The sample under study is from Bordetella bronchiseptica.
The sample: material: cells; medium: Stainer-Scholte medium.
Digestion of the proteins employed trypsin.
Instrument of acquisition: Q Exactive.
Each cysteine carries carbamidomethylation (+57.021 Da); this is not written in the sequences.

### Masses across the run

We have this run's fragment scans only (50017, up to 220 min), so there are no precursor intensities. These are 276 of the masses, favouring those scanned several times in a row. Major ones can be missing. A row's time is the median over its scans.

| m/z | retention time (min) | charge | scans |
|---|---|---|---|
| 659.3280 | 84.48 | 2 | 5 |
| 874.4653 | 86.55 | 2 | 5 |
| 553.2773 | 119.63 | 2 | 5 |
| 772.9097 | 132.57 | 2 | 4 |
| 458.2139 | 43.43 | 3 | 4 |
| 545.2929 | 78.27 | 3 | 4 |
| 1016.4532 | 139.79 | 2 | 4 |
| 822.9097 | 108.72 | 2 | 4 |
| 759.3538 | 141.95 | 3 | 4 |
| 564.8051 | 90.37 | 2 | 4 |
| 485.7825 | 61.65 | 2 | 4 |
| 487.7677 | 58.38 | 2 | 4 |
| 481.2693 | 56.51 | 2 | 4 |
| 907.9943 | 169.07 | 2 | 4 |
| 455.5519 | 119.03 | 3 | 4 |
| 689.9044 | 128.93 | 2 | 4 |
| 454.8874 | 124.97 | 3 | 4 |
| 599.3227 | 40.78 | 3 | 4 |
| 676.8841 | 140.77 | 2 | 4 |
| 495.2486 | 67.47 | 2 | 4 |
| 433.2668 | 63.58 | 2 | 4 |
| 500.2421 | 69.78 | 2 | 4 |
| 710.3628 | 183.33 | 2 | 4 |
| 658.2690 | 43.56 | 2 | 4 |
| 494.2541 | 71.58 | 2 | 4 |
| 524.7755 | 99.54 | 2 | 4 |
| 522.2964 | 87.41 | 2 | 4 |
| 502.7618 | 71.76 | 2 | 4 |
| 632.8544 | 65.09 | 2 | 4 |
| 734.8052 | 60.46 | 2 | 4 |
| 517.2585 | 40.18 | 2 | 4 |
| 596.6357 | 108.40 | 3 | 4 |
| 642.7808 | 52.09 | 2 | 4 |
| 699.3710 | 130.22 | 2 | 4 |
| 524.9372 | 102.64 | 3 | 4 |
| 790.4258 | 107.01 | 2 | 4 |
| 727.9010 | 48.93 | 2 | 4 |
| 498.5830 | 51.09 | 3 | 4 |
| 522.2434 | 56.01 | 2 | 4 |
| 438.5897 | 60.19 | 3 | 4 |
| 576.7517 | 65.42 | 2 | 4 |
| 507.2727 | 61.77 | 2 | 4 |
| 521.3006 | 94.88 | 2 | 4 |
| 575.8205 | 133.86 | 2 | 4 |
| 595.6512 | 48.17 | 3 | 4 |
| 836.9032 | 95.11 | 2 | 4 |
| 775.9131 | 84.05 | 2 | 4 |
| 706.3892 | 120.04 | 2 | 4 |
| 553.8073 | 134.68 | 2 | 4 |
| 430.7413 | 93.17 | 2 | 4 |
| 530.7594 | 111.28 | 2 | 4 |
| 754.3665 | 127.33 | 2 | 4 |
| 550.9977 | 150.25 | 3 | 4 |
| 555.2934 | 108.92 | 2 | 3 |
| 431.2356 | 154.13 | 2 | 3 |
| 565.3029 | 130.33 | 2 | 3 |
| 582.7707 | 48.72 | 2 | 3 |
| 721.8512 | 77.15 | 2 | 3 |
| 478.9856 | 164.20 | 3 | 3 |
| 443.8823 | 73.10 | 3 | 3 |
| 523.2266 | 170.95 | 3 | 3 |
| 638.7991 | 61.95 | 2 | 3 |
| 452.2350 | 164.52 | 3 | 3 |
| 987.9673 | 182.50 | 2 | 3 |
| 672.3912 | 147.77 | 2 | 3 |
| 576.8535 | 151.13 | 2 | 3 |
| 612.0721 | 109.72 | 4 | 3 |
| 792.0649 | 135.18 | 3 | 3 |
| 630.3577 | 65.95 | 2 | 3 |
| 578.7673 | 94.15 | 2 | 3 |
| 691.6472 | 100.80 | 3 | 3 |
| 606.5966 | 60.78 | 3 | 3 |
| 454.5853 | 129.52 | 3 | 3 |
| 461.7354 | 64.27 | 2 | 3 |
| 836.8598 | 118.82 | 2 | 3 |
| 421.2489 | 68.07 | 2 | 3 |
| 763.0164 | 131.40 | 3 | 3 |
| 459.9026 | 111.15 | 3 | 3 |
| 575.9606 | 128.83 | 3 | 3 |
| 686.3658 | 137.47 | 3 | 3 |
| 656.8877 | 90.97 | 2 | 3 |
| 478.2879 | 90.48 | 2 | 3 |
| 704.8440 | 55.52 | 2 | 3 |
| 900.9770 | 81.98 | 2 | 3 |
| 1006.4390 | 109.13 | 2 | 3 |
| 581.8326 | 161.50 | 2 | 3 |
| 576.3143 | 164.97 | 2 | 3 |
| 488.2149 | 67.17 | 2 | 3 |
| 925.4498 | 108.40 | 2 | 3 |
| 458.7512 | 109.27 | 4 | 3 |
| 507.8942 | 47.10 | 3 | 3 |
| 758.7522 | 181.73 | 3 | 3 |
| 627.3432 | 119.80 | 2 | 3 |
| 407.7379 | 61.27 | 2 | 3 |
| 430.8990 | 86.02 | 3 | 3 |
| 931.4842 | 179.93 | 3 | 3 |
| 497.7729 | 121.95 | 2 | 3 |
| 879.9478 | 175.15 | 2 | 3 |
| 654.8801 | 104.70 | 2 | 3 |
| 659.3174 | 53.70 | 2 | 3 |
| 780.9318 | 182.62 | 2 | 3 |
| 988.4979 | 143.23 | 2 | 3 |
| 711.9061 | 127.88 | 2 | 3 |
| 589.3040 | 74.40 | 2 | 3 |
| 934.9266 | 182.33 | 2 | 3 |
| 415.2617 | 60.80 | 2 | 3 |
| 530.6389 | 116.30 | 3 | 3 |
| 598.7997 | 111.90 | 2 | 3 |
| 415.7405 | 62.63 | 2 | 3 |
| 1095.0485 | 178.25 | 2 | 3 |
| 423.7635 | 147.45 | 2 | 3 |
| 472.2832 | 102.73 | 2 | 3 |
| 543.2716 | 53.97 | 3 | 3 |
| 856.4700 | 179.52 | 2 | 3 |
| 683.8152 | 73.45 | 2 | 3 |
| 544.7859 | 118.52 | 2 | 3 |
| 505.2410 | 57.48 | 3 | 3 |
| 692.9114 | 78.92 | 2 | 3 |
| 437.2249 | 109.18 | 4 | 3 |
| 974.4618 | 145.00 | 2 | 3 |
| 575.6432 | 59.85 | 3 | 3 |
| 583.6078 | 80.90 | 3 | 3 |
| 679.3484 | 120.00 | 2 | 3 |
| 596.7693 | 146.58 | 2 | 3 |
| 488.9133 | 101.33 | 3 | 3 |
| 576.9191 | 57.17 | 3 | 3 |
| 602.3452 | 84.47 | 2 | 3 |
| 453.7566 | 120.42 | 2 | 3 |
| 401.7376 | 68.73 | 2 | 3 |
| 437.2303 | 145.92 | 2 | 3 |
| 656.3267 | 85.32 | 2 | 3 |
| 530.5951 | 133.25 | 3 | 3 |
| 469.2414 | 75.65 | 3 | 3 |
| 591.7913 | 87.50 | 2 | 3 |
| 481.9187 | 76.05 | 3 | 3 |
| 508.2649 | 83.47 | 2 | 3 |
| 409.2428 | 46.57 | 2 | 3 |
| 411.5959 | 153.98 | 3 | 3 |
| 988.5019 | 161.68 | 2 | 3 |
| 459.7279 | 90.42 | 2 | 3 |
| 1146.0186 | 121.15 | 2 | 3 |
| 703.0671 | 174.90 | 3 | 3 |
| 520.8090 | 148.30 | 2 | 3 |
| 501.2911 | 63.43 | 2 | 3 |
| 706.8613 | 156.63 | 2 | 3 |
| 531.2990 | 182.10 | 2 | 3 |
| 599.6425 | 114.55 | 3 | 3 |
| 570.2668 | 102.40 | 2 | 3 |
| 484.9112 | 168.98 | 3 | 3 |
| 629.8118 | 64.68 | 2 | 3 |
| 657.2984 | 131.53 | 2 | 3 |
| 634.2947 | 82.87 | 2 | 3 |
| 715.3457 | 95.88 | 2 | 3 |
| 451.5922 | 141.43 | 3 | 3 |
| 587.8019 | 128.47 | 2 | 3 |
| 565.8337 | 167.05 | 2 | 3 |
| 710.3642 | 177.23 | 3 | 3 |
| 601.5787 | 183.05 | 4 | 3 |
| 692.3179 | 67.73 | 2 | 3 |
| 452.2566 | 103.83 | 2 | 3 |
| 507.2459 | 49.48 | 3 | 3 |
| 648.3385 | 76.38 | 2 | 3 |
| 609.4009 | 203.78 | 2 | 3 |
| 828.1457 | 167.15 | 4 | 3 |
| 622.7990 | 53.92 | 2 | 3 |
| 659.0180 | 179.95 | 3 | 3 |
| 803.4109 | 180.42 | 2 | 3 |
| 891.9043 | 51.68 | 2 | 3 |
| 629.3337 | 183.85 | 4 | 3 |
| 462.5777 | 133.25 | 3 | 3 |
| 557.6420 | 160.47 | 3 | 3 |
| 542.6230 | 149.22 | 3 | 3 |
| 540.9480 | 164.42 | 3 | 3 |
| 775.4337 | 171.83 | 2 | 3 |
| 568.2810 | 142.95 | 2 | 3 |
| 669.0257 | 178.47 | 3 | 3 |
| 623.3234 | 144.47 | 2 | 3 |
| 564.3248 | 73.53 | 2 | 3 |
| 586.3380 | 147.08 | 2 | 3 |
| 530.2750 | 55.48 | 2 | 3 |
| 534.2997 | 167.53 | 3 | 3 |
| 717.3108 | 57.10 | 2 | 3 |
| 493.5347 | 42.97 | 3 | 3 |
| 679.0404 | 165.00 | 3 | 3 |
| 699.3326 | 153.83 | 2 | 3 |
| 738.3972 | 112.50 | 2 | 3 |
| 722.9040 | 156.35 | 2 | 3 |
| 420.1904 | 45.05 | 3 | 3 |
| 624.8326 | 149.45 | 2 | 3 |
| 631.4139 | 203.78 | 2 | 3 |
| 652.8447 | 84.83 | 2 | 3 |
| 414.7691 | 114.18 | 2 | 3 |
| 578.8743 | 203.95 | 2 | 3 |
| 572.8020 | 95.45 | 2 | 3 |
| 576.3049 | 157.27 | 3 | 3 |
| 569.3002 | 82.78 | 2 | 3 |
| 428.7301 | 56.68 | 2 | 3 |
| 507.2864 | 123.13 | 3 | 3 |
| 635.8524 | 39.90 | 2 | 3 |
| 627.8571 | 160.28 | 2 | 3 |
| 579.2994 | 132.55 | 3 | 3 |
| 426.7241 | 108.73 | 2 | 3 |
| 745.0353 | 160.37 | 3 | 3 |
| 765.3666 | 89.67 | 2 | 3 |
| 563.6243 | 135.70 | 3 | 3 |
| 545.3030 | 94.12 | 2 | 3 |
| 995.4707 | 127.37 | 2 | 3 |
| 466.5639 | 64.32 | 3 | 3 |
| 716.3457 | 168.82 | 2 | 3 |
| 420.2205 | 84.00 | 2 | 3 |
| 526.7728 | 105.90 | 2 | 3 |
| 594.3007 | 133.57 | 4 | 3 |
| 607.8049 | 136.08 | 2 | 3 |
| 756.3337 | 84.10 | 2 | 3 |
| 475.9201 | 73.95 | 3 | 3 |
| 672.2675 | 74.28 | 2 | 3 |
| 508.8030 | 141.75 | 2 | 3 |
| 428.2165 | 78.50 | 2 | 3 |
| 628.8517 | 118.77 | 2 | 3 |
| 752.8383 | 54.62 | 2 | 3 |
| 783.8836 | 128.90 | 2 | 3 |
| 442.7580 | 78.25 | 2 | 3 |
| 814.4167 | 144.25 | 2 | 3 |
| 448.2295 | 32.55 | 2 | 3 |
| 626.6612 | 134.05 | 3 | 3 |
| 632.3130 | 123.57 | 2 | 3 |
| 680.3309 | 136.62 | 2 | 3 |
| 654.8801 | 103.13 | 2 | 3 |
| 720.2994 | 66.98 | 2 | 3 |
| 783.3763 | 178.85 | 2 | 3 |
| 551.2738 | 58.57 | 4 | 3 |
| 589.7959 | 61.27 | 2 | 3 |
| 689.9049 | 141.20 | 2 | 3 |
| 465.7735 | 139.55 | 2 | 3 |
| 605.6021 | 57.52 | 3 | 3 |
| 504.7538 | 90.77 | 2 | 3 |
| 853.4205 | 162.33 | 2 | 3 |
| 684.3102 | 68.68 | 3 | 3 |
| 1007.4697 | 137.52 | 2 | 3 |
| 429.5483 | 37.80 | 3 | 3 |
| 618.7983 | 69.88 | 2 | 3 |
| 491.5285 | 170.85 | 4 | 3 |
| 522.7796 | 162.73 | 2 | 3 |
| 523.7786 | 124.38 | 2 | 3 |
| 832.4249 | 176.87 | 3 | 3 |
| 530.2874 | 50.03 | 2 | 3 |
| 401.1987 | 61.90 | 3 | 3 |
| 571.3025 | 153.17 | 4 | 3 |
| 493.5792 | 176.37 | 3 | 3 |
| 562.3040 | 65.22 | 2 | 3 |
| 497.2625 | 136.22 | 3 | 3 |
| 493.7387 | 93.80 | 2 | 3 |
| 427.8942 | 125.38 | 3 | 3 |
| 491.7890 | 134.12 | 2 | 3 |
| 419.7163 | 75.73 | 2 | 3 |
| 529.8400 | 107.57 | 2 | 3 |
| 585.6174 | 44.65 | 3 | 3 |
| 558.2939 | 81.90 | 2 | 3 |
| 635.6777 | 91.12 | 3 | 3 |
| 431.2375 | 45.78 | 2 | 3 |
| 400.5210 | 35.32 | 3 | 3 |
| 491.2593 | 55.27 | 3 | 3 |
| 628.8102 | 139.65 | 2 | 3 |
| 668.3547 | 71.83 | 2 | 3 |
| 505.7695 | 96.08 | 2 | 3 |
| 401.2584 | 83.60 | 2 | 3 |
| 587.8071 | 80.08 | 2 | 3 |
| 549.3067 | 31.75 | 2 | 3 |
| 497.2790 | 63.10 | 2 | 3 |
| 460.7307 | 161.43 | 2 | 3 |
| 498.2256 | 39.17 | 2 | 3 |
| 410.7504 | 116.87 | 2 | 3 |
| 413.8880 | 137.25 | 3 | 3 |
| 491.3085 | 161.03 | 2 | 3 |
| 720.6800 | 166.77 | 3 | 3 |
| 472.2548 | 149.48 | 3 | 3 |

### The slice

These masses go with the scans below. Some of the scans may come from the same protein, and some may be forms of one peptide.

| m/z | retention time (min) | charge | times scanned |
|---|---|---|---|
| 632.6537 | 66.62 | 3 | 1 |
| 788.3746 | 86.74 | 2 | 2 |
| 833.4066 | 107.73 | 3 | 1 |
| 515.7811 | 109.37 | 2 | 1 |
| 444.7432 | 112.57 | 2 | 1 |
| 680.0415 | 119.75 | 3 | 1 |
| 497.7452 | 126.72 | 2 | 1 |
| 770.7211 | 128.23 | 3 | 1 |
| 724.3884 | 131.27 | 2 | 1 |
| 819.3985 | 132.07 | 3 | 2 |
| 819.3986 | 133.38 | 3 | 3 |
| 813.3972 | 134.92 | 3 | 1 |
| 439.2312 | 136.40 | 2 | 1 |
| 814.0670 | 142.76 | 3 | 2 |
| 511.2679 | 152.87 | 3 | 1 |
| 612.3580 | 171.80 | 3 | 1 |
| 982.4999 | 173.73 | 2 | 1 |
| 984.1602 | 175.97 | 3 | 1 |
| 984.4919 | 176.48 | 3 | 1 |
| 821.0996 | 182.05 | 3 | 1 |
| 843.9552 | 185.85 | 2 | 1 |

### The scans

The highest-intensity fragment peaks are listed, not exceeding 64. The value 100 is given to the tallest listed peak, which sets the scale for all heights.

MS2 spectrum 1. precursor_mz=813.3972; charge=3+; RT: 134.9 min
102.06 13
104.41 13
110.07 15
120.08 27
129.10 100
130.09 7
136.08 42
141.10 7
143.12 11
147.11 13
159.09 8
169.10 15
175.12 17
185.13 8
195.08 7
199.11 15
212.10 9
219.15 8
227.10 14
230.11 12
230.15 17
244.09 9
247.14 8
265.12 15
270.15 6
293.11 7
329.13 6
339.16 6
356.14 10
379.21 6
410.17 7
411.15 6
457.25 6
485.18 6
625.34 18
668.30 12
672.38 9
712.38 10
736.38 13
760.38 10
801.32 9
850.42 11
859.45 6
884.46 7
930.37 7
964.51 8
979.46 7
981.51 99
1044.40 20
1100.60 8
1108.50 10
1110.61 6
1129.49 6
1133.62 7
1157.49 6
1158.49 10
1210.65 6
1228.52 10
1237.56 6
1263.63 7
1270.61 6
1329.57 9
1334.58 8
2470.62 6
Top hit: M(ox)LNWE(-h2o)EENIATKPATSPAPAGGR (confidence 30%); or M(ox)LNWEE(-h2o)ENIATKPATSPAPAGGR (confidence 30%); or M(ox)LNWEEE(-h2o)NIATKPATSPAPAGGR (confidence 20%); or none of these (confidence 20%)
Same sequence; the site is what is uncertain.
Peak labels for the leading candidate: 102.06 imm. E, 159.09 imm. W, 175.12 y1, 270.15 int PAT, 457.25 y5, 625.34 y7, 712.38 y8, 801.32 b6, 884.46 y10, 930.37 b7, 981.51 y11, 1044.40 b8, 1129.49 a9, 1157.49 b9, 1210.65 y13, 1228.52 b10, 1329.57 b11

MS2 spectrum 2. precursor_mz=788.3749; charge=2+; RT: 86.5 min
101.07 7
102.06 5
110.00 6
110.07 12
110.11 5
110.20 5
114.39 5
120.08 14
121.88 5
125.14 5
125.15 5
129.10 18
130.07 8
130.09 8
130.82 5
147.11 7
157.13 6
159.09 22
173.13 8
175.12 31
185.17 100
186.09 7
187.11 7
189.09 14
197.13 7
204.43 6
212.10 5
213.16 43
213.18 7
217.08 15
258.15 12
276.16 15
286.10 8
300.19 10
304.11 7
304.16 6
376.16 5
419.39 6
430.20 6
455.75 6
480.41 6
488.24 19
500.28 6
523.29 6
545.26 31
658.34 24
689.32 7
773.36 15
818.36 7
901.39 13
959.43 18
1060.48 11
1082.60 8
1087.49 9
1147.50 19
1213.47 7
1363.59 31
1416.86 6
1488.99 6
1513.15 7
Top hit: IVSESTGEDLGPDEK (confidence 99%)
Peak labels: 102.06 imm. E, 129.10 y1-H2O, 130.09 y1-NH3, 147.11 y1, 185.17 a2, 187.11 int VS, 189.09 int ST, 213.16 b2, 217.08 int SE, 258.15 y2-H2O, 276.16 y2, 286.10 int SES-H2O, 300.19 b3, 304.11 int SES, 488.24 y4, 545.26 y5, 658.34 y6, 773.36 y7, 959.43 y9, 1060.48 y10, 1147.50 y11, 1363.59 y13

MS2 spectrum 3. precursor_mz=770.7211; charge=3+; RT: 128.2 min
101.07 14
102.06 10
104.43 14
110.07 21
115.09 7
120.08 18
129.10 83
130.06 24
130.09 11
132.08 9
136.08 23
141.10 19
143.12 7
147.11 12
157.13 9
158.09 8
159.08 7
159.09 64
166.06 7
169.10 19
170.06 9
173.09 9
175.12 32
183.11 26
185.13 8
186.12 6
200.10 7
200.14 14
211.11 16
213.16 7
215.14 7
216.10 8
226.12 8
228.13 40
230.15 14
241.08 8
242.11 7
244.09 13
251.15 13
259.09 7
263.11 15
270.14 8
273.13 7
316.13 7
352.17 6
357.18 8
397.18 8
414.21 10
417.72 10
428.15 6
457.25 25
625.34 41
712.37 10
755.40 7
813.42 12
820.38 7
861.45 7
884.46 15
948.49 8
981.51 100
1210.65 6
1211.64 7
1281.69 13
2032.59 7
Top hit: LNWEEENIATKPATSPAPAGGR isolated at M+1 (confidence 75%); or LNWEEEN(deam)IATKPATSPAPAGGR (confidence 25%)
The extra dalton could be deamidation or an isotope peak.
Peak labels for the leading candidate: 102.06 imm. E, 141.10 int PA-CO, 157.13 int IA-CO, 158.09 y1-NH3, 159.09 imm. W, 169.10 int PA, 173.09 int AT, 175.12 y1, 185.13 int IA, 200.14 a2, 211.11 b2-NH3, 216.10 int EN-CO, 226.12 int PAG, 228.13 b2, 230.15 int TK, 241.08 int EE-H2O, 244.09 int EN, 259.09 int EE, 270.14 int PAT, 316.13 int WE, 357.18 int ENI, 397.18 b3-NH3, 414.21 b3, 457.25 y5, 625.34 y7, 712.37 y8, 813.42 y9, 884.46 y10, 948.49 y19++, 981.51 y11, 1210.65 y13, 1281.69 y14

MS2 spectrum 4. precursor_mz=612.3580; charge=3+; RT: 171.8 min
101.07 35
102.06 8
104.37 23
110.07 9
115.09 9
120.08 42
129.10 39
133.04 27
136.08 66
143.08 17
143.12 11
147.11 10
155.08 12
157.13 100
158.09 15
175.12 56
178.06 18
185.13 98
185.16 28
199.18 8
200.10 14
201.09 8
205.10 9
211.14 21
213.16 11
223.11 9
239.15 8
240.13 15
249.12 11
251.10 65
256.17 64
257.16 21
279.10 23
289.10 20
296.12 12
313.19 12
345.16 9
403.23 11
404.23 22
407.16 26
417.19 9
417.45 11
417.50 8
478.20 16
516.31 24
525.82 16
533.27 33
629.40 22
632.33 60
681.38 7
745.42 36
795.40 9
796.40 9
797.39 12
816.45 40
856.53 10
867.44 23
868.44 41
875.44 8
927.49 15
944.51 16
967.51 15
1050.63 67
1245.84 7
Top hit: ALALCQKPPGAVIILDR (confidence 99%)
Peak labels: 101.07 imm. Q, 133.04 imm. C(cam), 157.13 a2, 158.09 y1-NH3, 175.12 y1, 185.13 b2, 256.17 b3, 345.16 int ALC, 403.23 y3, 417.19 int CQK, 516.31 y4, 525.82 y10++, 629.40 y5, 856.53 y8, 1050.63 y10

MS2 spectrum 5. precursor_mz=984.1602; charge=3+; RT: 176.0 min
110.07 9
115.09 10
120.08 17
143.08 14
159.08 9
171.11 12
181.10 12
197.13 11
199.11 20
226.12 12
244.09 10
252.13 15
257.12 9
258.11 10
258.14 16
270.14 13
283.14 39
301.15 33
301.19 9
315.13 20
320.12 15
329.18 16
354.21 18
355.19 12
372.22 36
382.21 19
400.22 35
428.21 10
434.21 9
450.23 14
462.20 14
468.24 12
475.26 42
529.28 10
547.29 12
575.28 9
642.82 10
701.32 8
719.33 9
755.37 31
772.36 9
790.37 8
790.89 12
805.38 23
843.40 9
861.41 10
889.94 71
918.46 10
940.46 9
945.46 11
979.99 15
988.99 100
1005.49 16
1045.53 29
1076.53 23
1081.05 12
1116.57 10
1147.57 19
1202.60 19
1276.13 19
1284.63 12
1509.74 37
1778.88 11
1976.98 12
Top hit: AATGVFGDAALPTPTAPQHAASLGASDATAGR (confidence 99%)
Peak labels: 110.07 imm. H, 115.09 a2, 120.08 imm. F, 143.08 b2, 159.08 int TG, 171.11 int LG, 181.10 int PT-H2O, 199.11 int PT, 226.12 b3-H2O, 244.09 int GDA, 252.13 int PTA-H2O, 258.11 int DAA, 258.14 int TGV, 270.14 int PTA, 283.14 b4-H2O, 301.15 b4, 315.13 int GDAA, 320.12 int FGD, 329.18 int ATGV, 372.22 a5, 382.21 b5-H2O, 400.22 b5, 468.24 int PTPTA, 475.26 y5, 529.28 b6-H2O, 547.29 b6, 642.82 y14++, 701.32 b8-H2O, 719.33 b8, 755.37 y16++, 772.36 b9-H2O, 790.37 b9, 790.89 y17++, 805.38 y9, 843.40 b10-H2O, 861.41 b10, 889.94 y19++, 918.46 y10, 940.46 y20++, 979.99 y21-H2O++, 988.99 y21++, 1005.49 y11, 1045.53 y22++, 1076.53 y12, 1081.05 y23++, 1116.57 y24++, 1147.57 y13, 1202.60 y26++, 1276.13 y27++, 1284.63 y14, 1509.74 y16, 1778.88 y19, 1976.98 y21

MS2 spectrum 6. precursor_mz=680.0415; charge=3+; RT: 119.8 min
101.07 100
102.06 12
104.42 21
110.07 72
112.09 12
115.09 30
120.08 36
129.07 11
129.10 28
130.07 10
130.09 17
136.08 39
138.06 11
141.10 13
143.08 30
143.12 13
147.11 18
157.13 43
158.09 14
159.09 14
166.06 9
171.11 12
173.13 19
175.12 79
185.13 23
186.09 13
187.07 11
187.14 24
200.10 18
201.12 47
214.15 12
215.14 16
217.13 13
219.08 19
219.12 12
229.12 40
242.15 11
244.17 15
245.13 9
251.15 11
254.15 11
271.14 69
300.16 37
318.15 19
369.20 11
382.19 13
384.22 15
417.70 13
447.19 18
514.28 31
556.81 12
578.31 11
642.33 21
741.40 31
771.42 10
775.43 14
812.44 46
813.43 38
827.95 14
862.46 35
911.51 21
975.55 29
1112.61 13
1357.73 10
Top hit: AAQLLGQPFHISGHVIHGR (confidence 99%)
Peak labels: 101.07 imm. Q, 110.07 imm. H, 112.09 imm. R-NH3, 115.09 a2, 120.08 imm. F, 143.08 b2, 158.09 y1-NH3, 175.12 y1, 271.14 b3, 369.20 y3, 382.19 int PFH, 384.22 b4, 556.81 y10++, 771.42 y14++, 775.43 y7, 827.95 y15++, 862.46 y8, 975.55 y9, 1112.61 y10
Another precursor seems to contribute: DLAM(ox)VAVQGPNAR [z=2] - 229.12 b2, 300.16 b3, 447.19 b4, 642.33 y6, 741.40 y7, 812.44 y8, 911.51 y9

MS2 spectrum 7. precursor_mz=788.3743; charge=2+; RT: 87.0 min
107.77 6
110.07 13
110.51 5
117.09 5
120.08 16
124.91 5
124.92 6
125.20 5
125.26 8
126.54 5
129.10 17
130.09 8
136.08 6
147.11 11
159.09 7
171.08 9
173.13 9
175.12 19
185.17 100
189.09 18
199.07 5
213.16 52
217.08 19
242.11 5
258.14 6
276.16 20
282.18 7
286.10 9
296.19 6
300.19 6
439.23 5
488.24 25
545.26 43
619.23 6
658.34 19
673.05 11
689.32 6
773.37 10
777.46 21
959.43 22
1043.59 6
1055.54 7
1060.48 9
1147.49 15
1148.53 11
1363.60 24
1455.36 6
The same precursor as scan 2. The peaks in common include scan 2's y2, y4, y5, y6, y7, y9, y10 and y13.
Top hit: IVSESTGEDLGPDEK (confidence 99%)
Peak labels: 129.10 y1-H2O, 130.09 y1-NH3, 147.11 y1, 171.08 int ST-H2O, 185.17 a2, 189.09 int ST, 199.07 int SE-H2O, 213.16 b2, 217.08 int SE, 258.14 y2-H2O, 276.16 y2, 282.18 b3-H2O, 300.19 b3, 488.24 y4, 545.26 y5, 658.34 y6, 773.37 y7, 959.43 y9, 1060.48 y10, 1363.60 y13

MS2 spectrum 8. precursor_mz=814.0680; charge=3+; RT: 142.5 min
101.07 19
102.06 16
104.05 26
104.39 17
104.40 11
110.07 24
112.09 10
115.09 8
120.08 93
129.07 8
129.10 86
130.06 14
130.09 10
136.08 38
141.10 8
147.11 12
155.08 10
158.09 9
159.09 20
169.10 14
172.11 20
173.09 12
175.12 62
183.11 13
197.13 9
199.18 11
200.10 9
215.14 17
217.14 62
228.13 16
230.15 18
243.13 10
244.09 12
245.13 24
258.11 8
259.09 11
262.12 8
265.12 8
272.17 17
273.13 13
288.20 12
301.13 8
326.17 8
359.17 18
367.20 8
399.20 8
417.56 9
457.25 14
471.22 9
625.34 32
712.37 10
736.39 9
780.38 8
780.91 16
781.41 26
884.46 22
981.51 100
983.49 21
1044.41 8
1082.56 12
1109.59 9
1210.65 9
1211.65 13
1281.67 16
Top hit: MLNWEEENIATKPATSPAPAGGR (confidence 99%)
Peak labels: 102.06 imm. E, 104.05 imm. M, 112.09 imm. R-NH3, 158.09 y1-NH3, 159.09 imm. W, 175.12 y1, 217.14 a2, 245.13 b2, 359.17 b3, 457.25 y5, 625.34 y7, 712.37 y8, 884.46 y10, 981.51 y11, 1109.59 y12, 1210.65 y13, 1211.65 y13 iso1, 1281.67 y14

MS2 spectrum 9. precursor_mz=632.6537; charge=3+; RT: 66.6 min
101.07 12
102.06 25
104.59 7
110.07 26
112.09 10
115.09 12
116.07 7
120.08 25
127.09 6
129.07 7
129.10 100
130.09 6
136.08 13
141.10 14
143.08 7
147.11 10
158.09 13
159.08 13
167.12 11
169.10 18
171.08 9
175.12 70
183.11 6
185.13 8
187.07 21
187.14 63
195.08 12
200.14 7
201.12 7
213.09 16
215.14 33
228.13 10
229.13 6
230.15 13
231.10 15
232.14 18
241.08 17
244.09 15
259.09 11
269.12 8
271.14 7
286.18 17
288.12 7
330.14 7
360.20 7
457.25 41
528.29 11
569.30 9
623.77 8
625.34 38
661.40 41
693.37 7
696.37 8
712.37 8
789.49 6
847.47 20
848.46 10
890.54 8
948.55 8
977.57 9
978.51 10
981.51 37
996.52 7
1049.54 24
Relative to scan 8, this peptide measures about 544.24 Da lighter. Shared peaks include scan 8's y1, y5, y7, y8 and y11.
Top hit: EEENIATKPATSPAPAGGR (confidence 99%)
Peak labels: 102.06 a1, 112.09 imm. R-NH3, 158.09 y1-NH3, 175.12 y1, 229.13 y5++, 231.10 a2, 232.14 y2, 241.08 b2-H2O, 259.09 b2, 286.18 int IAT, 360.20 y4, 457.25 y5, 528.29 y6, 625.34 y7, 712.37 y8, 981.51 y11

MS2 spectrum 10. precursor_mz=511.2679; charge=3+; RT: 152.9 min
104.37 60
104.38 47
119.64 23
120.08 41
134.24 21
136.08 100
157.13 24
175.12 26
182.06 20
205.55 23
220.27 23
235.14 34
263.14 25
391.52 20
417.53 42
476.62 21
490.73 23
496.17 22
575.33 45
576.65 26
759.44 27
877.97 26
Top hit: APAERM(ox)TVEAALTR (confidence 35%); or none of these (confidence 65%)
Peak labels: 175.12 y1, 263.14 b5++, 759.44 y7

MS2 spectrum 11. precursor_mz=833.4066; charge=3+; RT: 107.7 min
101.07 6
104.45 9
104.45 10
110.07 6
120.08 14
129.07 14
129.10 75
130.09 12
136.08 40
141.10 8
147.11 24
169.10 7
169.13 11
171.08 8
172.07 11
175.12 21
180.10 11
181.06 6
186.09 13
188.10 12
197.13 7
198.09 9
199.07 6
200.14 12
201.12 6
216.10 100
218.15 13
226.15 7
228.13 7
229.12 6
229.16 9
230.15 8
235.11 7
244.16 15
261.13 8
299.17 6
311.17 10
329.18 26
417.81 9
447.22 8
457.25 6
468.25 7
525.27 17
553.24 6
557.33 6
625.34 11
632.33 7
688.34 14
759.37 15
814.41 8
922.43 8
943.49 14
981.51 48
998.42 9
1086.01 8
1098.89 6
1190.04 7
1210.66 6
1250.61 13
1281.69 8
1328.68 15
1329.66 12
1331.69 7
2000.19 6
Relative to scan 8, the neutral mass is about 58.02 Da heavier. Recurring here: scan 8's y1, y5, y7, y11, y13 and y14.
Top hit: (ac)-M(ox)LNWEEENIATKPATSPAPAGGR (confidence 90%)
Peak labels: 175.12 y1, 457.25 y5, 625.34 y7, 759.37 b12++, 981.51 y11, 1210.66 y13, 1281.69 y14

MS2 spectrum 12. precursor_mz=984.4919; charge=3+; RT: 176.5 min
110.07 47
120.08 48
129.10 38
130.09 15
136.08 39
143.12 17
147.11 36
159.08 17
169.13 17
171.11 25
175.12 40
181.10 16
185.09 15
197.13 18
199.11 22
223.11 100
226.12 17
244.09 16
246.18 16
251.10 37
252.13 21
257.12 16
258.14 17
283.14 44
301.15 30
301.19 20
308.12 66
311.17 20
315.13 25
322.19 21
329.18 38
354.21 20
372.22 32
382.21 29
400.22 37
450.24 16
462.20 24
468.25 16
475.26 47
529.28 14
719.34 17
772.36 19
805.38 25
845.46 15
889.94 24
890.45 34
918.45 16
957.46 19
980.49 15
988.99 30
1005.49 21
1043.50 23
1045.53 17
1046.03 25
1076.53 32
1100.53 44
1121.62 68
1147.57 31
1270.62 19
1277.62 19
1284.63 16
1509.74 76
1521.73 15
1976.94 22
Top hit: AATGVFGDAALPTPTAPQHAASLGASDATAGR isolated at M+1 (confidence 90%)
Peak labels: 110.07 imm. H, 120.08 imm. F, 175.12 y1, 226.12 b3-H2O, 244.09 int GDA, 258.14 int TGV, 283.14 b4-H2O, 301.15 b4, 315.13 int GDAA, 329.18 int ATGV, 372.22 a5, 382.21 b5-H2O, 400.22 b5, 468.25 int PTPTA, 475.26 y5, 529.28 b6-H2O, 719.34 b8, 772.36 b9-H2O, 805.38 y9, 889.94 y19++, 890.45 y19++ iso1, 918.45 y10, 980.49 y21-NH3++, 988.99 y21++, 1005.49 y11, 1045.53 y22++, 1046.03 y22++ iso1, 1076.53 y12, 1147.57 y13, 1284.63 y14, 1509.74 y16, 1976.94 y21

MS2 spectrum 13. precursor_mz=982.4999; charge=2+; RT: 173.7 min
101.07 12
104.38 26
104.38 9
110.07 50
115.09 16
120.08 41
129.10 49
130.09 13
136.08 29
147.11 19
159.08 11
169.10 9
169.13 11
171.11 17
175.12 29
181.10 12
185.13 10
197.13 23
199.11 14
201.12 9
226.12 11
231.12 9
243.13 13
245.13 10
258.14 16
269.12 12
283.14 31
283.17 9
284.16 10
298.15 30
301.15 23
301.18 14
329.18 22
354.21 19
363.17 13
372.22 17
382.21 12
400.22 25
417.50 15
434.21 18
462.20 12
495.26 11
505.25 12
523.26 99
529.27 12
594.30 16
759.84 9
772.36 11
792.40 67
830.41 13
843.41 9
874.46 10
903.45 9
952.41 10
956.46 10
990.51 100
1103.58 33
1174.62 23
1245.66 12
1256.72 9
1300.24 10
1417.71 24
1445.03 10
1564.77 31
Against scan 5, this peptide measures about 986.47 Da lighter. The peaks in common include that scan's b4 and b5. Shifted by that mass: scan 5's y14 to 298.15 (y3 here), y16 to 523.26 (y5 here), y19 to 792.40 (y8 here), y21 to 990.51 (y10 here).
Top hit: AATGVFGDAALPTPTAPQHAA (confidence 99%)
Peak labels: 101.07 imm. Q, 110.07 imm. H, 115.09 a2, 120.08 imm. F, 159.08 int TG, 169.10 int AP, 171.11 int PT-CO, 181.10 int PT-H2O, 185.13 int AL, 199.11 int PT, 226.12 b3-H2O, 258.14 int TGV, 283.14 b4-H2O, 298.15 y3, 301.15 b4, 329.18 int ATGV, 372.22 a5, 382.21 b5-H2O, 400.22 b5, 434.21 int APQH, 495.26 int PTAPQ, 523.26 y5, 529.27 b6-H2O, 594.30 y6, 772.36 b9-H2O, 792.40 y8, 843.41 b10-H2O, 990.51 y10, 1103.58 y11, 1174.62 y12, 1245.66 y13, 1417.71 y15, 1564.77 y16

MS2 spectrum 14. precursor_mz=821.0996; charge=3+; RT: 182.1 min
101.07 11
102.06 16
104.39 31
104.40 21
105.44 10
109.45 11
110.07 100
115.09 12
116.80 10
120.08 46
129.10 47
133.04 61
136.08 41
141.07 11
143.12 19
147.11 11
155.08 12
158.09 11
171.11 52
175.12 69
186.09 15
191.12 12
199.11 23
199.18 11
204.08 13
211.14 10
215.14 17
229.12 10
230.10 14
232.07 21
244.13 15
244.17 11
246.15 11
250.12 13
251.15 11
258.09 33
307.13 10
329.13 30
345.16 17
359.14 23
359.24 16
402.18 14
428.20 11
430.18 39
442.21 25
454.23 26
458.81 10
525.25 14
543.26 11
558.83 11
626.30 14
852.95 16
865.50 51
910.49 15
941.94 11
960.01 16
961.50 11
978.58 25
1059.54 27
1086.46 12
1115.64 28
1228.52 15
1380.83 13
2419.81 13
Top hit: TPCALTIGNFDGVHLGHQAILAR (confidence 99%)
Peak labels: 101.07 imm. Q, 110.07 imm. H, 120.08 imm. F, 133.04 imm. C(cam), 158.09 y1-NH3, 171.11 a2, 175.12 y1, 199.11 b2, 204.08 int CA-CO, 215.14 int LT, 230.10 int PC-CO, 232.07 int CA, 246.15 y2, 251.15 int HL, 258.09 int PC, 329.13 int PCA, 345.16 int CAL, 359.14 b3, 359.24 y3, 430.18 b4, 442.21 int PCAL, 525.25 b5-H2O, 543.26 b5, 626.30 b6-H2O, 852.95 y16++, 865.50 y8, 960.01 y18++, 978.58 y9, 1115.64 y10

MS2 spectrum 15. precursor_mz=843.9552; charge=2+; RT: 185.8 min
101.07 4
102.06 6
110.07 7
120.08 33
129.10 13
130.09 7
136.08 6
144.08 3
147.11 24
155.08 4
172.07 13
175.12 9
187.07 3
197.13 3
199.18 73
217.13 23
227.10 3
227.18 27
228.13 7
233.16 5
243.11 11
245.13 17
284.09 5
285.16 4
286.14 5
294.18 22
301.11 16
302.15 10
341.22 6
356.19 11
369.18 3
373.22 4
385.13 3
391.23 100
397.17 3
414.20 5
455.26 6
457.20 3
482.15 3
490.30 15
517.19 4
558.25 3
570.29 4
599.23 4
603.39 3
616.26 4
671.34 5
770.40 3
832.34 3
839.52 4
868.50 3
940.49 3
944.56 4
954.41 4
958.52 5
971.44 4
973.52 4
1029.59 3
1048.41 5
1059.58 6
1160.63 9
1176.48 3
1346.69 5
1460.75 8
Top hit: IINGETDVNQLVPFK (confidence 99%)
Peak labels: 101.07 imm. Q, 102.06 imm. E, 120.08 imm. F, 129.10 y1-H2O, 130.09 y1-NH3, 144.08 int NG-CO, 147.11 y1, 172.07 int NG, 187.07 int GE, 197.13 int VP, 199.18 a2, 217.13 int PF-CO, 227.18 b2, 228.13 int IN, 243.11 int NQ, 245.13 int PF, 285.16 int ING, 294.18 y2, 301.11 int NGE, 341.22 b3, 356.19 int NQL, 373.22 y3-H2O, 391.23 y3, 414.20 int INGE, 455.26 int VNQL, 457.20 int DVNQ, 490.30 y4, 603.39 y5, 944.56 y8, 1059.58 y9, 1160.63 y10, 1346.69 y12, 1460.75 y13

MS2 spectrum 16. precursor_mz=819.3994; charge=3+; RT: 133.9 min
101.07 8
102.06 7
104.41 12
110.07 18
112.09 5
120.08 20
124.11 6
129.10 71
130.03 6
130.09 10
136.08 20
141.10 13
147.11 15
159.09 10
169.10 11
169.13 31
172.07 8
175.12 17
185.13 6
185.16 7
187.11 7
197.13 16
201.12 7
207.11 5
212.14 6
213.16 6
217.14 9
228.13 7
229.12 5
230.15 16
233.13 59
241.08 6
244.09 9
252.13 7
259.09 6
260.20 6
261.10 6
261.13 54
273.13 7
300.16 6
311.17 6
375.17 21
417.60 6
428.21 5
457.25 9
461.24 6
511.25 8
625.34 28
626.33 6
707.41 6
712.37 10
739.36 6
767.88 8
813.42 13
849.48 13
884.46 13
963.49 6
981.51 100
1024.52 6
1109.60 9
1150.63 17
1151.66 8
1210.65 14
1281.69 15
Relative to scan 8, this peptide measures about 15.99 Da heavier. The peaks in common include scan 8's y5, y7, y8, y10, y11, y12, y13 and y14. Shifted by that mass: that scan's b2 to 261.13, b3 to 375.17.
Top hit: M(ox)LNWEEENIATKPATSPAPAGGR (confidence 99%)
Peak labels: 102.06 imm. E, 112.09 imm. R-NH3, 141.10 int PA-CO, 159.09 imm. W, 169.10 int PA, 175.12 y1, 185.13 int IA, 197.13 b2-CH4SO, 212.14 int TK-H2O, 228.13 int LN, 230.15 int TK, 233.13 a2, 241.08 int EE-H2O, 244.09 int EN, 259.09 int EE, 261.13 b2, 311.17 b3-CH4SO, 375.17 b3, 428.21 int ENIA, 457.25 y5, 625.34 y7, 712.37 y8, 813.42 y9, 884.46 y10, 963.49 y11-H2O, 981.51 y11, 1109.60 y12, 1210.65 y13, 1281.69 y14

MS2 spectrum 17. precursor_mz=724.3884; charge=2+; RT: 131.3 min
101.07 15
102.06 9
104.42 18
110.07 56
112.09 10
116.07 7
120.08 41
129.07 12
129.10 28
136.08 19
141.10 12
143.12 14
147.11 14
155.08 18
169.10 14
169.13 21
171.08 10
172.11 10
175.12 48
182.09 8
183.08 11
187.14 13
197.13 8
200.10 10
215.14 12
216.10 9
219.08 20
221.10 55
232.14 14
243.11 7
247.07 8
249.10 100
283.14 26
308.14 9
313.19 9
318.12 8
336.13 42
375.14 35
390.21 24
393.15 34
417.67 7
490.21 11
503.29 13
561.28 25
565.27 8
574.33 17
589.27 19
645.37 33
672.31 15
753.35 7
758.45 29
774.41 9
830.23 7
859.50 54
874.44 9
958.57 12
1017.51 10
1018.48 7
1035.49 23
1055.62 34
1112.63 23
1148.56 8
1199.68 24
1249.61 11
Top hit: (pyro)-QHSGPVTLAAISQR (confidence 99%)
Peak labels: 101.07 imm. Q, 110.07 imm. H, 112.09 imm. R-NH3, 155.08 int GP, 169.13 int PV-CO, 175.12 y1, 187.14 int TL-CO, 197.13 int PV, 215.14 int TL, 216.10 int SQ, 221.10 a2, 249.10 b2, 308.14 a3, 318.12 b3-H2O, 336.13 b3, 375.14 b4-H2O, 390.21 y3, 393.15 b4, 490.21 b5, 503.29 y4, 561.28 a6, 574.33 y5, 589.27 b6, 645.37 y6, 672.31 b7-H2O, 758.45 y7, 859.50 y8, 874.44 b9, 958.57 y9, 1055.62 y10, 1112.63 y11, 1199.68 y12

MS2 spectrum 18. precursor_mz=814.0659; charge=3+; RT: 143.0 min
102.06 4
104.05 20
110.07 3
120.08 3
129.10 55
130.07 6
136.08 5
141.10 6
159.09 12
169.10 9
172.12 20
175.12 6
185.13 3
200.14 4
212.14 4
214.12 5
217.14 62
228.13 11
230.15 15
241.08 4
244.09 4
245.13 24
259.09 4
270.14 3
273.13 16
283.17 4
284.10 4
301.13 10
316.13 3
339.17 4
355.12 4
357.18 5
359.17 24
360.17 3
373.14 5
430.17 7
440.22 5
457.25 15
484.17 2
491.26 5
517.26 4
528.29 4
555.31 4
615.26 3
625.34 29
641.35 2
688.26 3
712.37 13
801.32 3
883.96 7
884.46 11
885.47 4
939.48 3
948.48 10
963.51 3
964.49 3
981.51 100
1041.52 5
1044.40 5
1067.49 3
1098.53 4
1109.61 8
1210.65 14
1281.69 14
Same precursor as scan 8. Recurring here: that scan's y5, y7, y8, y10, y11, y12, y13 and y14.
Top hit: MLNWEEENIATKPATSPAPAGGR (confidence 99%)
Peak labels: 102.06 imm. E, 104.05 imm. M, 141.10 int PA-CO, 159.09 imm. W, 169.10 int PA, 175.12 y1, 185.13 int IA, 200.14 int LN-CO, 212.14 int TK-H2O, 217.14 a2, 228.13 int LN, 230.15 int TK, 241.08 int EE-H2O, 244.09 int EN, 245.13 b2, 259.09 int EE, 270.14 int PAT, 273.13 int NW-CO, 301.13 int NW, 316.13 int WE, 339.17 int ENI-H2O, 355.12 int EEN-H2O, 357.18 int ENI, 359.17 b3, 373.14 int EEN, 430.17 int NWE, 440.22 y5-NH3, 457.25 y5, 491.26 y11++, 528.29 y6, 555.31 y12++, 625.34 y7, 641.35 y14++, 712.37 y8, 883.96 y18++, 884.46 y10, 939.48 y19-H2O++, 948.48 y19++, 963.51 y11-H2O, 964.49 y11-NH3, 981.51 y11, 1041.52 y20++, 1098.53 y21++, 1109.61 y12, 1210.65 y13, 1281.69 y14

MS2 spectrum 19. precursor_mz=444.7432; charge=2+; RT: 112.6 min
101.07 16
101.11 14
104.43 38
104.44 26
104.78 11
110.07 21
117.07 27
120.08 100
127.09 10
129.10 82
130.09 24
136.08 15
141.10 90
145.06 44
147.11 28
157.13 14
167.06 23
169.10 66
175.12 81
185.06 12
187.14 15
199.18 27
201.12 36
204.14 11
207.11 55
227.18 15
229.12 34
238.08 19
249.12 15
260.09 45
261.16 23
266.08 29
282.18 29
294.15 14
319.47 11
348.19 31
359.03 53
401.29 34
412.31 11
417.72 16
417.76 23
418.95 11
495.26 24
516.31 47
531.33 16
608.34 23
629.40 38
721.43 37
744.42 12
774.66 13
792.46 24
Top hit: SGDIDLLR (confidence 99%)
Peak labels: 117.07 a2, 145.06 b2, 175.12 y1, 260.09 b3, 401.29 y3, 516.31 y4, 629.40 y5, 744.42 y6

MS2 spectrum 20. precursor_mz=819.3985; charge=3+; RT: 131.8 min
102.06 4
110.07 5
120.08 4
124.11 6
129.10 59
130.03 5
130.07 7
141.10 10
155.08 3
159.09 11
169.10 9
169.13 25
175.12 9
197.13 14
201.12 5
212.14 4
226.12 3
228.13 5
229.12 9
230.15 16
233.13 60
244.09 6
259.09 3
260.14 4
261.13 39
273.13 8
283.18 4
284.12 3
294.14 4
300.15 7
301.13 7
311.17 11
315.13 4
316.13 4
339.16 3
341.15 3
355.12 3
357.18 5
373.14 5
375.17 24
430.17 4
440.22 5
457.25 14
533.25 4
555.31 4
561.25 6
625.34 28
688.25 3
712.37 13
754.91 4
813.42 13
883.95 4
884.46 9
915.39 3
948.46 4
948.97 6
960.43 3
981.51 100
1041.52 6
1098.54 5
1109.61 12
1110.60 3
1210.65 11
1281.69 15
Same precursor as scan 16, but 2 min earlier. Recurring here: scan 16's y7, y8, y9, y10, y11, y12, y13 and y14.
Top hit: M(ox)LNWEEENIATKPATSPAPAGGR (confidence 99%)
Peak labels: 102.06 imm. E, 141.10 int PA-CO, 159.09 imm. W, 169.10 int PA, 175.12 y1, 197.13 b2-CH4SO, 212.14 int TK-H2O, 226.12 int PAG, 228.13 int LN, 230.15 int TK, 233.13 a2, 244.09 int EN, 259.09 int EE, 261.13 b2, 273.13 int NW-CO, 301.13 int NW, 311.17 b3-CH4SO, 316.13 int WE, 339.16 int ENI-H2O, 355.12 int EEN-H2O, 357.18 int ENI, 373.14 int EEN, 375.17 b3, 430.17 int NWE, 457.25 y5, 533.25 a4, 555.31 y12++, 561.25 b4, 625.34 y7, 712.37 y8, 754.91 y16++, 813.42 y9, 883.95 y18++, 884.46 y10, 981.51 y11, 1041.52 y20++, 1098.54 y21++, 1109.61 y12, 1210.65 y13, 1281.69 y14

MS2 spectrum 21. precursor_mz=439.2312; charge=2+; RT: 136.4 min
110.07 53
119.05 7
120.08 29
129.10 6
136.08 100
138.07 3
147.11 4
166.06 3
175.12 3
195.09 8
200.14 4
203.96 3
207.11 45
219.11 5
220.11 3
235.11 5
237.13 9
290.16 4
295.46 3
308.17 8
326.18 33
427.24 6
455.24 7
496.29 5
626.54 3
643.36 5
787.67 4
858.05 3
Top hit: AYFAVHGL (confidence 90%)
Peak labels: 110.07 imm. H, 120.08 imm. F, 136.08 imm. Y, 195.09 int HG, 207.11 a2, 219.11 int FA, 235.11 b2, 237.13 int VH, 308.17 y3-H2O, 326.18 y3, 496.29 y5, 643.36 y6

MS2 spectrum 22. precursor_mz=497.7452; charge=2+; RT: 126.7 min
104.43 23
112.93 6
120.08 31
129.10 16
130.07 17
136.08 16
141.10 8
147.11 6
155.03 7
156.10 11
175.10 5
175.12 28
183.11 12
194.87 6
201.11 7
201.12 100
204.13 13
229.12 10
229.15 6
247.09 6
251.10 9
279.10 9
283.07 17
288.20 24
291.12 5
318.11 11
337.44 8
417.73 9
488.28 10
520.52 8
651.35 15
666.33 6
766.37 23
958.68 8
Top hit: DLDYAELR (confidence 99%)
Peak labels: 136.08 imm. Y, 175.12 y1, 201.12 a2, 229.12 b2, 251.10 int DY-CO, 279.10 int DY, 288.20 y2, 488.28 y4, 651.35 y5, 766.37 y6

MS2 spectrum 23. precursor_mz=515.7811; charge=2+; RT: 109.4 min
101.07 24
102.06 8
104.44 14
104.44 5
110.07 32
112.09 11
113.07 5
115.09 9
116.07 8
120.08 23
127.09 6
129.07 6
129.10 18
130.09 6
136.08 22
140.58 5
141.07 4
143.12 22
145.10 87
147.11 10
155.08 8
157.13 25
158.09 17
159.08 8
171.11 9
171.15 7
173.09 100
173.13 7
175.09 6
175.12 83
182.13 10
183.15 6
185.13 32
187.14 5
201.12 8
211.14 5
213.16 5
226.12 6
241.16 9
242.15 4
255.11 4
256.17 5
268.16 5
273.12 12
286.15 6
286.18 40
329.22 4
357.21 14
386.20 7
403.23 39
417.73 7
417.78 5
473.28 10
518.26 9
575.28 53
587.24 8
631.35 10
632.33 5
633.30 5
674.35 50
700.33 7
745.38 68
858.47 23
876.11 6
Top hit: TALAVGDLDR (confidence 99%)
Peak labels: 112.09 imm. R-NH3, 143.12 int AV-CO, 145.10 a2, 155.08 b2-H2O, 157.13 int AL-CO, 158.09 y1-NH3, 171.11 int AV, 173.09 b2, 175.12 y1, 185.13 int AL, 256.17 int ALA, 268.16 b3-H2O, 273.12 y2-NH3, 286.18 b3, 357.21 b4, 386.20 y3-NH3, 403.23 y3, 518.26 y4, 575.28 y5, 674.35 y6, 745.38 y7, 858.47 y8

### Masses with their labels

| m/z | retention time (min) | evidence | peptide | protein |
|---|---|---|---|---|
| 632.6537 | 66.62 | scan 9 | EEENIATKPATSPAPAGGR | Ribonucleoside-diphosphate reductase subunit beta (A0ABR4RJ56) |
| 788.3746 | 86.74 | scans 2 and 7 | IVSESTGEDLGPDEK | prpE |
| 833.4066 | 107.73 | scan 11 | (ac)-M(ox)LNWEEENIATKPATSPAPAGGR | Ribonucleoside-diphosphate reductase subunit beta (A0ABR4RJ56) |
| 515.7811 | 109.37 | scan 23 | TALAVGDLDR | ribF |
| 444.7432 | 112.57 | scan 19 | SGDIDLLR | ribF |
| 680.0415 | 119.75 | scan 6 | AAQLLGQPFHISGHVIHGR | ribF |
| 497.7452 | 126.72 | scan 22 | DLDYAELR | prpE |
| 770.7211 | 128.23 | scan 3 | LNWEEENIATKPATSPAPAGGR isolated at M+1 (uncertain) | Ribonucleoside-diphosphate reductase subunit beta (A0ABR4RJ56) |
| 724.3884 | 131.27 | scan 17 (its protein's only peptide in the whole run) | (pyro)-QHSGPVTLAAISQR | iscR (rests on one peptide) |
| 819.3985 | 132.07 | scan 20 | M(ox)LNWEEENIATKPATSPAPAGGR | Ribonucleoside-diphosphate reductase subunit beta (A0ABR4RJ56) |
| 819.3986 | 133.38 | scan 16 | M(ox)LNWEEENIATKPATSPAPAGGR | Ribonucleoside-diphosphate reductase subunit beta (A0ABR4RJ56) |
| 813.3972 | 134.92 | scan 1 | M(ox)LNWE(-h2o)EENIATKPATSPAPAGGR (site uncertain) | Ribonucleoside-diphosphate reductase subunit beta (A0ABR4RJ56) |
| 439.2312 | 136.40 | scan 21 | AYFAVHGL | ribF |
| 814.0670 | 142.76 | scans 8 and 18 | MLNWEEENIATKPATSPAPAGGR | Ribonucleoside-diphosphate reductase subunit beta (A0ABR4RJ56) |
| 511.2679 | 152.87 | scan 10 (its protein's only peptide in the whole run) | APAERM(ox)TVEAALTR (only a guess) | Site-specific recombinase, phage integrase family (A0ABR4R9J0), if the peptide is right (rests on one peptide) |
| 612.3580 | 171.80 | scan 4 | ALALCQKPPGAVIILDR | prpE |
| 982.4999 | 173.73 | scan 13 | AATGVFGDAALPTPTAPQHAA | Ribonucleoside-diphosphate reductase subunit beta (A0ABR4RJ56) |
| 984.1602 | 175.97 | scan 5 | AATGVFGDAALPTPTAPQHAASLGASDATAGR | Ribonucleoside-diphosphate reductase subunit beta (A0ABR4RJ56) |
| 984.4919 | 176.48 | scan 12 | AATGVFGDAALPTPTAPQHAASLGASDATAGR isolated at M+1 | Ribonucleoside-diphosphate reductase subunit beta (A0ABR4RJ56) |
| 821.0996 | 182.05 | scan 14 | TPCALTIGNFDGVHLGHQAILAR | ribF |
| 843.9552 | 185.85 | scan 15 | IINGETDVNQLVPFK | Ribonucleoside-diphosphate reductase subunit beta (A0ABR4RJ56) |

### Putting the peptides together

- Scans 1, 3, 5, 8, 9, 11, 12, 13, 15, 16, 18 and 20: 6 peptides of Ribonucleoside-diphosphate reductase subunit beta (L490_4200, A0ABR4RJ56). These scans cover residues 1-23, 31-62 and 70-84 of its 398 residues.
- Scans 2, 4, 7 and 22: 3 peptides of Propionate--CoA ligase (prpE, A0ABR4RJ03). These scans cover residues 211-227, 239-246 and 453-467 of its 658 residues.
- Scans 6, 14, 19, 21 and 23: 5 peptides of Riboflavin biosynthesis protein (ribF, A0A0H3LLF8). These scans cover residues 18-40, 141-148, 179-207 and 314-321 of its 321 residues.